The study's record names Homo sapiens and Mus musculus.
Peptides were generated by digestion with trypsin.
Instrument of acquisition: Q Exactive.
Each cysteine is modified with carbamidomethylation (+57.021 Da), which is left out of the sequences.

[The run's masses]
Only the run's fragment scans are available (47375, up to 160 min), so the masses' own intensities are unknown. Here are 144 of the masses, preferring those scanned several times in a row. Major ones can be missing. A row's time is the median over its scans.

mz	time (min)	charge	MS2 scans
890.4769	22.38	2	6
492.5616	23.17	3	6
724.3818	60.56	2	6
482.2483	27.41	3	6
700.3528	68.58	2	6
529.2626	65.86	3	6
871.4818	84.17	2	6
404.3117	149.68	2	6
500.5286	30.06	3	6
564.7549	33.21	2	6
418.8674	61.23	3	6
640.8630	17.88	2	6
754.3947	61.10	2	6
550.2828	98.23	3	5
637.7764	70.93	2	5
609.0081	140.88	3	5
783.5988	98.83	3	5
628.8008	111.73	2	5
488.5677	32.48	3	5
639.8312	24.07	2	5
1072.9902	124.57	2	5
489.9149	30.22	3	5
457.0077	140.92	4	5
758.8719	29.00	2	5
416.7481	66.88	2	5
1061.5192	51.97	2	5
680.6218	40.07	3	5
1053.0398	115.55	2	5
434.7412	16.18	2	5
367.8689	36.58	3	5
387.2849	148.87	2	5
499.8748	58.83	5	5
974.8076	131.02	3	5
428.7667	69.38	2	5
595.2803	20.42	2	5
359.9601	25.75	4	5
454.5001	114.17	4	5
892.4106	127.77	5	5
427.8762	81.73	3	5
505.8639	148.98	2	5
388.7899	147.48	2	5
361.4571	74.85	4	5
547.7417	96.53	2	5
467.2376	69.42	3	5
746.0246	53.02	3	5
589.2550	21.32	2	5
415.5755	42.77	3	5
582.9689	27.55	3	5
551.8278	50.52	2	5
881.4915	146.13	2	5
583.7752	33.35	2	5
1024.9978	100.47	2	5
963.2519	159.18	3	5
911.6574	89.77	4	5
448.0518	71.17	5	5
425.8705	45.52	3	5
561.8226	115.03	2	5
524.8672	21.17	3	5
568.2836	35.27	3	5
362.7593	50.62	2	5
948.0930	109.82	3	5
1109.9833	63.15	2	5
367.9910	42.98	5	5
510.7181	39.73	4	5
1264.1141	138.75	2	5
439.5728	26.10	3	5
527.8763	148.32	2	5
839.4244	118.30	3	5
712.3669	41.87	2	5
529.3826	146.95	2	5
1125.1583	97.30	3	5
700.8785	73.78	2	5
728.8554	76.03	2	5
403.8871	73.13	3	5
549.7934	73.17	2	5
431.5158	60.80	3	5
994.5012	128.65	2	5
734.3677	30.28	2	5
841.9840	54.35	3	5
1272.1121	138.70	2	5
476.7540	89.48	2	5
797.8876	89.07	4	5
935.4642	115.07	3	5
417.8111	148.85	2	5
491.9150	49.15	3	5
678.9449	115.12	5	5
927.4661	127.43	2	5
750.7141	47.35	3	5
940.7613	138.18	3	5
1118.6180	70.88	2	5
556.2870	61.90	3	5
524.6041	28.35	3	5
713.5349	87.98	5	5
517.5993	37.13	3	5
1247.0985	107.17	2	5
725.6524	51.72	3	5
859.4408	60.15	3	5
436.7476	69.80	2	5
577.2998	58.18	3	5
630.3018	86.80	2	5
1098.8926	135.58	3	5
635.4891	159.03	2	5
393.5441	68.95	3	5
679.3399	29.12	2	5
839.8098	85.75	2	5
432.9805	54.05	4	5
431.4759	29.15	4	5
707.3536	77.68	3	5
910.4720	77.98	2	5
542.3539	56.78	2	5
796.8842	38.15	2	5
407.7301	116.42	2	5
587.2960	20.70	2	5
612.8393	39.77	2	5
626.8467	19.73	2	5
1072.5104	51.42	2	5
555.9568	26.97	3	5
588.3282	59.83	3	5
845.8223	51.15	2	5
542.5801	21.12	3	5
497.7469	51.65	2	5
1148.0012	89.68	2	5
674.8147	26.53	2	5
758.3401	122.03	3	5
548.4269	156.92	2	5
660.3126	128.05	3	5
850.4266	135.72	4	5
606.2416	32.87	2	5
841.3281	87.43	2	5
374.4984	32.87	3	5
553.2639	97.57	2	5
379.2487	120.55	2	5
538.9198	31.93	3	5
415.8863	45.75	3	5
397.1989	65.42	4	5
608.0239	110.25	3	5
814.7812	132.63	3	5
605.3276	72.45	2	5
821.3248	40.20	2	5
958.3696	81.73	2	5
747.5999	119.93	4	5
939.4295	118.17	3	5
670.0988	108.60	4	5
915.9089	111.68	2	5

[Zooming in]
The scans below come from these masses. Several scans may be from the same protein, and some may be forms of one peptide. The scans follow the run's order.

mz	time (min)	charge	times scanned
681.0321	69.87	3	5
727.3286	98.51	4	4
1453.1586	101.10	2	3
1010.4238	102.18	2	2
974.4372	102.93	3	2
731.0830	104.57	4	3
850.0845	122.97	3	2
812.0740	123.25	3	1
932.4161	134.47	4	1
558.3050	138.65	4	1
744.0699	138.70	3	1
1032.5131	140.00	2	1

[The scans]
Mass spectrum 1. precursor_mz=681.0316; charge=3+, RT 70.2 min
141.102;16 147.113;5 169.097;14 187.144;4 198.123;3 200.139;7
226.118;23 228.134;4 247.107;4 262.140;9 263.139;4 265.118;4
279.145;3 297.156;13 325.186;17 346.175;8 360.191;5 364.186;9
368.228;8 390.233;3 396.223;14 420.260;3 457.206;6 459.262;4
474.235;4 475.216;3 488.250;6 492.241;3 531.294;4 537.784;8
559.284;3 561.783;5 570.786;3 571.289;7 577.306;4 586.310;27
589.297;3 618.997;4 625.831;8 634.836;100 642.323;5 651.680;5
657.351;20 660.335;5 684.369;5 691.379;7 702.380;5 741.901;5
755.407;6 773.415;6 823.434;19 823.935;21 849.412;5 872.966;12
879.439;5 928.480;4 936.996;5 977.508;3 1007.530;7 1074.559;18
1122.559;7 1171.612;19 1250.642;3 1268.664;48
Suggested sequence: APQVYTIPPPKEQMAKDK 99%
From: Ig gamma-1 chain C region secreted form (Ighg1, P01868, Mus musculus)
Labelled peaks:
141.102 a2
147.113 y1
169.097 b2
198.123 int(PQ-CO)
200.139 int(AK)
226.118 int(PQ)
228.134 int(QV)
247.107 int(YT-H2O)
262.140 y2
263.139 int(VY)
265.118 int(YT)
279.145 b3-H2O
297.156 b3
325.186 int(PQV)
346.175 int(VYT-H2O)
364.186 int(VYT)
368.228 a4
390.233 y3
396.223 b4
420.260 int(PPPK)
488.250 int(PQVY)
492.241 int(QVYT)
531.294 a5
537.784 y9++
559.284 b5
577.306 y10-H2O++
586.310 y10++
589.297 int(PQVYT)
625.831 y11-H2O++
634.836 y11++
642.323 b6-H2O
657.351 y17+++
660.335 b6
691.379 y12++
702.380 int(PQVYTI)
741.901 y13++
755.407 b7-H2O
773.415 b7
823.434 y14++
823.935 y14++ iso1
849.412 y7
872.966 y15++
928.480 y16-NH3++
936.996 y16++
977.508 y8
1074.559 y9
1171.612 y10
1268.664 y11

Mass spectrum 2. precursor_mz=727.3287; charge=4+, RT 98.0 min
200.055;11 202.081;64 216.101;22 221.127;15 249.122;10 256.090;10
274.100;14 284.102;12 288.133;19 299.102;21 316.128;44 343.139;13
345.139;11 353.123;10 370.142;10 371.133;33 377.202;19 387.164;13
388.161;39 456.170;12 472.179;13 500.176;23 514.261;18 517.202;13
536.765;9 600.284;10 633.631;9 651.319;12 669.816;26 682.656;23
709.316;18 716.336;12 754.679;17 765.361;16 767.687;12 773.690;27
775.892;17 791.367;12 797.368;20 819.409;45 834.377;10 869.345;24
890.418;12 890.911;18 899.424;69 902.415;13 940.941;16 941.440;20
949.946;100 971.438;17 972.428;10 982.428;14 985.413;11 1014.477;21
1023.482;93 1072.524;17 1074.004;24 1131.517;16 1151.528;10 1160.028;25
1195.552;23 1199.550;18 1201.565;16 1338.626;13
Suggested sequence: SNWEAGN[Deamidated]TFTCSVLHEGLHNHHTEK 98%
From: Ig gamma-1 chain C region secreted form (Ighg1, P01868, Mus musculus)
Labelled peaks:
202.081 b2
249.122 y4-NH3++
256.090 int(GN[Deamidated]T-H2O)
274.100 int(GN[Deamidated]T)
288.133 int(WE-CO)
316.128 int(WE)
345.139 int(AGN[Deamidated]T)
371.133 b3-NH3
377.202 y3
387.164 int(WEA)
388.161 b3
500.176 b4-NH3
514.261 y4
517.202 b4
536.765 y9++
633.631 y16+++
651.319 y5
669.816 y11++
682.656 y17+++
716.336 y18+++
754.679 y19+++
765.361 y6
773.690 y20+++
775.892 y13++
797.368 y21+++
819.409 y14++
890.418 y15-H2O++
890.911 y15-NH3++
899.424 y15++
902.415 y7
940.941 y16-H2O++
941.440 y16-NH3++
949.946 y16++
1014.477 y17-H2O++
1023.482 y17++
1072.524 y9
1074.004 y18++
1131.517 y19++
1160.028 y20++
1195.552 y21++
1201.565 y10
1338.626 y11

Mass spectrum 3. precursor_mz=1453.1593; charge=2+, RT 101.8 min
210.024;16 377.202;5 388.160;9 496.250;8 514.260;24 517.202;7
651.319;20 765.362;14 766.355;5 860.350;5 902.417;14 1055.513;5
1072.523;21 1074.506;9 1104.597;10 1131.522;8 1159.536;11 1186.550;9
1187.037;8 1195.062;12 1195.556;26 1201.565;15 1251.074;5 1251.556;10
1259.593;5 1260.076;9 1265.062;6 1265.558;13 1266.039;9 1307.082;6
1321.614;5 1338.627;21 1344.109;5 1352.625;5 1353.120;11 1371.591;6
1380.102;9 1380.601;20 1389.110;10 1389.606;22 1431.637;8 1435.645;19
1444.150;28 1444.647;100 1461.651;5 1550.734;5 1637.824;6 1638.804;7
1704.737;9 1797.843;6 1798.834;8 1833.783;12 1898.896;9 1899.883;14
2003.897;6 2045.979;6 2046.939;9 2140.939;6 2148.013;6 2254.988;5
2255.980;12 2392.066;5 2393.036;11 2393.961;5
Compared with scan 2, this peptide measures about 0.98 Da lighter. Shared peaks include scan 2's y3, y4, y5, y6, y7, y9, y10 and y11. Moved by the same mass, divided by the ion's charge: that scan's y20++ to 1159.536, y21++ to 1195.062.
Suggested sequence: SNWEAGNTFTCSVLHEGLHNHHTEK 99%
From: Ig gamma-1 chain C region secreted form (Ighg1, P01868, Mus musculus)
Labelled peaks:
377.202 y3
388.160 b3
496.250 y4-H2O
514.260 y4
517.202 b4
651.319 y5
765.362 y6
860.350 b8
902.417 y7
1055.513 y9-NH3
1072.523 y9
1159.536 y20++
1186.550 y21-NH3++
1195.062 y21++
1195.556 y21++ iso1
1201.565 y10
1251.074 y22-NH3++
1259.593 y22++
1265.062 b22++
1265.558 b22++ iso1
1307.082 b23-NH3++
1321.614 y11-NH3
1338.627 y11
1344.109 y23-NH3++
1352.625 y23++
1353.120 y23++ iso1
1371.591 b24-NH3++
1380.102 b24++
1380.601 b24++ iso1
1444.150 prec-H2O++
1444.647 prec-NH3++
1637.824 y14
1704.737 b15
1797.843 y15
1798.834 y15 iso1
1833.783 b16
1898.896 y16
2003.897 b18
2045.979 y17
2140.939 b19
2254.988 b20
2255.980 b20 iso1
2392.066 b21

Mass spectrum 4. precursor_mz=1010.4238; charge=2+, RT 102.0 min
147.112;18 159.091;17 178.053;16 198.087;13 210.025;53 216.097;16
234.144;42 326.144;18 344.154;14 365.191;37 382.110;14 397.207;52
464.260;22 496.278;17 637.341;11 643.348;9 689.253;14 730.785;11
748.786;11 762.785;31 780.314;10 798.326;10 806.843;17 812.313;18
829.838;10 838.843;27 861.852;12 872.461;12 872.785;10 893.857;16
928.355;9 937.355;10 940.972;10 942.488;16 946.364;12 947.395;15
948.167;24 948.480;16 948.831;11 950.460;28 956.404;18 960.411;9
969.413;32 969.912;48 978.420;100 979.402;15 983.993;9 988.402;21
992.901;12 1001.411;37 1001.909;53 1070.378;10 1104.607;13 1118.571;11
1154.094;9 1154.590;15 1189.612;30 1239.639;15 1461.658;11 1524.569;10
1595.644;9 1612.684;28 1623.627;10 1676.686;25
Suggested sequence: NTQPIM[Oxidation]DTDGSYFVYSK + a potassium ion in place of a proton (+37.956 Da) (site open) 90%
From: Ig gamma-1 chain C region secreted form (Ighg1, P01868, Mus musculus) (or a close relative)
Labelled peaks:
147.112 y1
198.087 b2-H2O
216.097 b2
234.144 y2
326.144 b3-H2O
344.154 b3
397.207 y3
496.278 y4
643.348 y5
806.843 y14-CH4SO++
829.838 y14-H2O++
838.843 y14++
937.355 b8-H2O
950.460 y8
978.420 prec-CH4SO++
1001.411 prec-H2O++
1001.909 prec-NH3++
1070.378 b9
1524.569 b13
1595.644 a14
1612.684 y14-CH4SO
1623.627 b14
1676.686 y14

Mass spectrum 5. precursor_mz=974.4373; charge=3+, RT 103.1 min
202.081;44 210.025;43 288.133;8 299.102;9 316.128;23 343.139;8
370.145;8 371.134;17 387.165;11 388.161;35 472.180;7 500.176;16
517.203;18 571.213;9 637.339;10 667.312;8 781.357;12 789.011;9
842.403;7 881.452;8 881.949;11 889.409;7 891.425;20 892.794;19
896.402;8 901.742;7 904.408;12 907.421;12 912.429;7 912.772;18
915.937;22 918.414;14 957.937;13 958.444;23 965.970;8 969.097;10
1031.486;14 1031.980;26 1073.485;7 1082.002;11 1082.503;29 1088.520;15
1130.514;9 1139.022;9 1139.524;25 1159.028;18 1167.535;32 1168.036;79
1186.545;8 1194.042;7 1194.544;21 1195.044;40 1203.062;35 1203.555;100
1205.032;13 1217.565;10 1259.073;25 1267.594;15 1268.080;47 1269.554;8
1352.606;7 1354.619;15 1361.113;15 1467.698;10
Suggested sequence: SNWEAGNTFTCSVLHEGLHNHH[Oxidation]TEK 35% or SNWEAGNTFTCSVLHEGLHNH[Oxidation]HTEK 35%
From: Ig gamma-1 chain C region secreted form (Ighg1, P01868, Mus musculus), if the peptide is right
Labelled peaks, assuming the first:
202.081 b2
371.134 b3-NH3
387.165 int(WEA)
388.161 b3
500.176 b4-NH3
517.203 b4
571.213 b5-NH3
667.312 y5
781.357 y6
907.421 y15++
918.414 y7
957.937 y16++
958.444 y16++ iso1
1073.485 y18-NH3++
1082.002 y18++
1088.520 y9
1130.514 y19-NH3++
1139.022 y19++
1159.028 y20-NH3++
1167.535 y20++
1168.036 y20++ iso1
1194.042 y21-H2O++
1194.544 y21-NH3++
1195.044 y21-NH3++ iso1
1203.062 y21++
1217.565 y10
1354.619 y11
1467.698 y12

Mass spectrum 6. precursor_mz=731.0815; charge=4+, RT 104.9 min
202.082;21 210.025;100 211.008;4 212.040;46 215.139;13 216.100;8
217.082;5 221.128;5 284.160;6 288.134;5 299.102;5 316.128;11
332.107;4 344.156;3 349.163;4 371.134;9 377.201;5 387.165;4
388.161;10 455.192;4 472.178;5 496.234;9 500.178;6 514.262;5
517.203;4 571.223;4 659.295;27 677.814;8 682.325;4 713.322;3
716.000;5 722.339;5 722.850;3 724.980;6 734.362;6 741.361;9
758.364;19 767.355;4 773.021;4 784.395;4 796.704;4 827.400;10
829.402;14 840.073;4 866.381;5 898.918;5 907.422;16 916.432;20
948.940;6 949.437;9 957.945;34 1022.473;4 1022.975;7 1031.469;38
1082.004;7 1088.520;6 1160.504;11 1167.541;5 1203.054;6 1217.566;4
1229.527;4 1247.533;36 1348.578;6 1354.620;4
Suggested sequence: SNWEAGNTFTCSVLHEGLHNH[Oxidation]HTEK 35% or SNWEAGNTFTCSVLHEGLH[Oxidation]NHHTEK 35%
From: Ig gamma-1 chain C region secreted form (Ighg1, P01868, Mus musculus), if the peptide is right
Labelled peaks, assuming the first:
202.082 b2
344.156 int(AGNT)
371.134 b3-NH3
377.201 y3
387.165 int(WEA)
388.161 b3
500.178 b4-NH3
514.262 y4
517.203 b4
677.814 y11++
734.362 y12++
827.400 y14++
907.422 y15++
948.940 y16-H2O++
949.437 y16-NH3++
957.945 y16++
1022.473 y17-H2O++
1022.975 y17-NH3++
1082.004 y18++
1088.520 y9
1167.541 y20++
1203.054 y21++
1217.566 y10
1354.620 y11

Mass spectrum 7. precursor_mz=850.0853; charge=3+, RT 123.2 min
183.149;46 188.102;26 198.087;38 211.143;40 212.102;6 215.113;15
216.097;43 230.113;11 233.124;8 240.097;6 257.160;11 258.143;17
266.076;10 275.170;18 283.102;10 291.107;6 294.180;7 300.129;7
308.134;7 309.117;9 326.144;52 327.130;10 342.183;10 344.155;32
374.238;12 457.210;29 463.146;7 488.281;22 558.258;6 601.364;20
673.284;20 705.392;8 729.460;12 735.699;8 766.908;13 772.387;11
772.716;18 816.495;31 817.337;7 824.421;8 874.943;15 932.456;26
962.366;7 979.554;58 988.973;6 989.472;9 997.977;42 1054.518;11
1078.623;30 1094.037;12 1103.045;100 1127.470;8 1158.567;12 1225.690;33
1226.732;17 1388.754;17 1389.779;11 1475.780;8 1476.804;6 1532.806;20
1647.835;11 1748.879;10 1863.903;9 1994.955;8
Relative to scan 4, this peptide measures about 528.40 Da heavier. Recurring here: that scan's b2 and b3. Shifted by that mass, divided by the ion's charge: scan 4's y14++ to 1103.045 (y19++ here).
Suggested sequence: NTQPIMDTDGSYFVYSKLNVQK 99%
From: Ig gamma-1 chain C region secreted form (Ighg1, P01868, Mus musculus) (or a close relative)
Labelled peaks:
183.149 int(PI-CO)
188.102 a2
198.087 b2-H2O
211.143 int(PI)
212.102 int(TQ-H2O)
216.097 b2
230.113 int(TQ)
257.160 y2-H2O
258.143 y2-NH3
275.170 y2
326.144 b3-H2O
327.130 b3-NH3
342.183 int(PIM)
344.155 b3
374.238 y3
457.210 int(PIMD)
463.146 int(MDTD)
488.281 y4
558.258 int(PIMDT)
601.364 y5
673.284 int(PIMDTD)
729.460 y6
735.699 y19+++
766.908 y13++
816.495 y7
824.421 y14++
874.943 y15++
932.456 y16++
979.554 y8
988.973 y17-H2O++
989.472 y17-NH3++
997.977 y17++
1054.518 y18++
1078.623 y9
1094.037 y19-H2O++
1103.045 y19++
1158.567 y20-NH3++
1225.690 y10
1388.754 y11
1475.780 y12
1532.806 y13
1647.835 y14
1748.879 y15
1863.903 y16
1994.955 y17

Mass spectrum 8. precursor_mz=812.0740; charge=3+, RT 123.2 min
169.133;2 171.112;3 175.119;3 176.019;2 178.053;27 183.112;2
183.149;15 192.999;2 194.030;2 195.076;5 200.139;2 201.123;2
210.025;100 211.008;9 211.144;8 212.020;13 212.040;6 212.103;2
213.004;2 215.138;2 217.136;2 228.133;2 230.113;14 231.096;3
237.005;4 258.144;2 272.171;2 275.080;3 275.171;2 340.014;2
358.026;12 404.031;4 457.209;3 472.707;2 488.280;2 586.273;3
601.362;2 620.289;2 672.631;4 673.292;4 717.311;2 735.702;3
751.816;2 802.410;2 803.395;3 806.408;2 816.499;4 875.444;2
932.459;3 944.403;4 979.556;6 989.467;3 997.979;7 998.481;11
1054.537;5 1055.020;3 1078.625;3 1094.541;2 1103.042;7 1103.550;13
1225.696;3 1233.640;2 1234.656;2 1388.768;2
Against scan 7, the neutral mass is about 114.03 Da lighter. Shared peaks include that scan's y9, y10, y11, y16++, y17++, y18++, y19++ and y19+++.
Suggested sequence: TQPIMDTDGSYFVYSKLNVQK 99%
From: Ig gamma-1 chain C region secreted form (Ighg1, P01868, Mus musculus) (or a close relative)
Labelled peaks:
212.103 b2-H2O
230.113 b2
258.144 y2-NH3
275.171 y2
488.280 y4
601.362 y5
735.702 y19+++
806.408 prec-NH3+++
816.499 y7
932.459 y16++
979.556 y8
989.467 y17-NH3++
997.979 y17++
998.481 y17++ iso1
1054.537 y18++
1078.625 y9
1094.541 y19-NH3++
1103.042 y19++
1103.550 y19++ iso1
1225.696 y10
1388.768 y11

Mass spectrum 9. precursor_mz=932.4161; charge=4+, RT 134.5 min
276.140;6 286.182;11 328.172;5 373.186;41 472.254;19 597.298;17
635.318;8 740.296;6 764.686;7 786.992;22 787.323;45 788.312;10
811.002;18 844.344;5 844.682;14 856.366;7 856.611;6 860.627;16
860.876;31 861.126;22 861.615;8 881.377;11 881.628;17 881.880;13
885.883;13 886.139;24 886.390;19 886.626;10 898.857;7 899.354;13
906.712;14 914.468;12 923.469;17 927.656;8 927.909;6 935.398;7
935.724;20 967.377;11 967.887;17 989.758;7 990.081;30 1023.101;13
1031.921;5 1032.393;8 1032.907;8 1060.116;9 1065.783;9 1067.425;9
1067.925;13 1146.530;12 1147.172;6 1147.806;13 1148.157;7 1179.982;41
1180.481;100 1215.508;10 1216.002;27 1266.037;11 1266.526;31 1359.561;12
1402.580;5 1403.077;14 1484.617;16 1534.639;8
Suggested sequence: no reliable match

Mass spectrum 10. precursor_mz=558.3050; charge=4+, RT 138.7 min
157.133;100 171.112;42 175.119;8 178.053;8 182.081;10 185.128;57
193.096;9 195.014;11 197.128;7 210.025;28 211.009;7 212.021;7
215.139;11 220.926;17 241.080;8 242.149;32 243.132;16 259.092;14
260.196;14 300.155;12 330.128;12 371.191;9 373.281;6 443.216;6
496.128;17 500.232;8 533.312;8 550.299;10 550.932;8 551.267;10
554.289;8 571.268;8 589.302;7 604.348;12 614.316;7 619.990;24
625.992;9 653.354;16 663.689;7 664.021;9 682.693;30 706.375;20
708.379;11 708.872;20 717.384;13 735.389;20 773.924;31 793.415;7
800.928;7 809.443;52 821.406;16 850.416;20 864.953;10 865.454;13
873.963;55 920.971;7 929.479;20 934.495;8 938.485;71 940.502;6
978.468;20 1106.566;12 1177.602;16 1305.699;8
Suggested sequence: LAGLEEALQKAKQDMACLLK 99%
Labelled peaks:
157.133 a2
171.112 int(GL)
185.128 b2
215.139 int(LE-CO)
241.080 int(EE-H2O)
242.149 b3
243.132 int(LE)
259.092 int(EE)
260.196 y2
300.155 int(GLE)
330.128 int(EEA)
371.191 int(AGLE)
373.281 y3
443.216 int(LEEA)
533.312 y4
589.302 y10++
604.348 y5
625.992 y16+++
653.354 y11++
663.689 y17+++
664.021 y17+++ iso1
682.693 y18+++
706.375 y19+++
708.379 y12-H2O++
708.872 y12-NH3++
717.384 y12++
735.389 y6
773.924 y13++
800.928 y14-NH3++
809.443 y14++
850.416 y7
864.953 y15-H2O++
865.454 y15-NH3++
873.963 y15++
938.485 y16++
978.468 y8
1106.566 y9
1177.602 y10
1305.699 y11

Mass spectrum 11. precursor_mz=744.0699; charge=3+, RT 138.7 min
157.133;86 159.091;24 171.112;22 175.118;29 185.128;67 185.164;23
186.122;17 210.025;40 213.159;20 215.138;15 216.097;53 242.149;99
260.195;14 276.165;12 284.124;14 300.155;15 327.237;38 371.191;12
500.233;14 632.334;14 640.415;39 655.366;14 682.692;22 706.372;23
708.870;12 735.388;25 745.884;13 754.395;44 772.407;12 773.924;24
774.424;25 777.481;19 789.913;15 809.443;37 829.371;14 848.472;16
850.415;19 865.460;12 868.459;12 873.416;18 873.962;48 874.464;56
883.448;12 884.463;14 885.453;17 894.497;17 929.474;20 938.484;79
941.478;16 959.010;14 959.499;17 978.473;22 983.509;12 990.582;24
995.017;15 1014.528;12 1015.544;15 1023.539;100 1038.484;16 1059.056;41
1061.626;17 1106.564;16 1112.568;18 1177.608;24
Same neutral mass as scan 10, in a different charge state and at about the same time. The peaks in common include scan 10's y9, y10, y13++, y14++, y15++, y16++, y18+++ and y19+++.
Suggested sequence: LAGLEEALQKAKQDMACLLK 99%
Labelled peaks:
157.133 a2
171.112 int(GL)
185.128 b2
242.149 b3
260.195 y2
300.155 int(GLE)
371.191 int(AGLE)
682.692 y18+++
706.372 y19+++
708.870 y12-NH3++
735.388 y6
773.924 y13++
774.424 y13++ iso1
809.443 y14++
850.415 y7
873.962 y15++
874.464 y15++ iso1
938.484 y16++
978.473 y8
1014.528 y18-H2O++
1023.539 y18++
1059.056 y19++
1106.564 y9
1177.608 y10

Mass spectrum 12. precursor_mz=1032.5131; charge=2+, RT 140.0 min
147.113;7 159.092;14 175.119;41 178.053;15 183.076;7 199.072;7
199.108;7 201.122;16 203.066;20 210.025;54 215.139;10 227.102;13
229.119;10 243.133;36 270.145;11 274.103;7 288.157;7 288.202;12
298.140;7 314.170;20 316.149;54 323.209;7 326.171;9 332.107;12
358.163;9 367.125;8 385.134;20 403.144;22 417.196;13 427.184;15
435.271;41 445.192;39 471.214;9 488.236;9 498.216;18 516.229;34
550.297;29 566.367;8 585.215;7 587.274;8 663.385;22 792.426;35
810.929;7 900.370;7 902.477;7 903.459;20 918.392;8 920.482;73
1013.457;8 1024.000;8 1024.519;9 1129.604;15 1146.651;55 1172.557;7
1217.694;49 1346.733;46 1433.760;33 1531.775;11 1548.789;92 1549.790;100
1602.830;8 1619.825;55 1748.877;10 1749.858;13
Suggested sequence: SDLEAN[Deamidated]SEALIQEIDFLR 99%
Labelled peaks:
175.119 y1
201.122 int(DL-CO)
203.066 b2
215.139 int(LE-CO)
229.119 int(DL)
243.133 int(LE)
274.103 int(AN[Deamidated]S)
288.157 a3
288.202 y2
298.140 b3-H2O
314.170 int(LEA)
316.149 b3
332.107 int(N[Deamidated]SE)
358.163 int(DLE)
403.144 int(EAN[Deamidated]S)
417.196 a4
427.184 b4-H2O
435.271 y3
445.192 b4
488.236 a5
498.216 b5-H2O
516.229 b5
550.297 y4
663.385 y5
792.426 y6
902.477 y7-H2O
903.459 y7-NH3
920.482 y7
1024.000 prec-NH3++
1146.651 y9
1217.694 y10
1346.733 y11
1433.760 y12
1531.775 y13-NH3
1548.789 y13
1549.790 y13 iso1
1619.825 y14
1748.877 y15

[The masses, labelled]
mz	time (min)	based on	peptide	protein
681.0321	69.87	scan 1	APQVYTIPPPKEQMAKDK	Ighg1
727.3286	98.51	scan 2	SNWEAGN[Deamidated]TFTCSVLHEGLHNHHTEK	Ighg1
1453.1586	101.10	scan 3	SNWEAGNTFTCSVLHEGLHNHHTEK	Ighg1
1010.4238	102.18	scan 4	NTQPIM[Oxidation]DTDGSYFVYSK plus a potassium ion in place of a proton (+37.956 Da), site not determined	Ighg1 (or a close relative)
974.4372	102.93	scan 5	SNWEAGNTFTCSVLHEGLHNHH[Oxidation]TEK (only a guess)	Ighg1, if the peptide is right
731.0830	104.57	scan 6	SNWEAGNTFTCSVLHEGLHNH[Oxidation]HTEK (only a guess)	Ighg1, if the peptide is right
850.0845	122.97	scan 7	NTQPIMDTDGSYFVYSKLNVQK	Ighg1 (or a close relative)
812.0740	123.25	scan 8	TQPIMDTDGSYFVYSKLNVQK	Ighg1 (or a close relative)
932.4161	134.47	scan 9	unassigned	-
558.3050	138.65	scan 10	LAGLEEALQKAKQDMACLLK	-
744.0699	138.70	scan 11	LAGLEEALQKAKQDMACLLK	-
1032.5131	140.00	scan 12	SDLEAN[Deamidated]SEALIQEIDFLR	-

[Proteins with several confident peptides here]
- Scans 1, 2, 3, 4, 7 and 8: 5 peptides of Ig gamma-1 chain C region secreted form (Ighg1, P01868, Mus musculus). These scans cover residues 222-239 and 270-316 of its 324 residues. 3 of the peptides could also come from a close relative. Scans 5 and 6 may belong here too.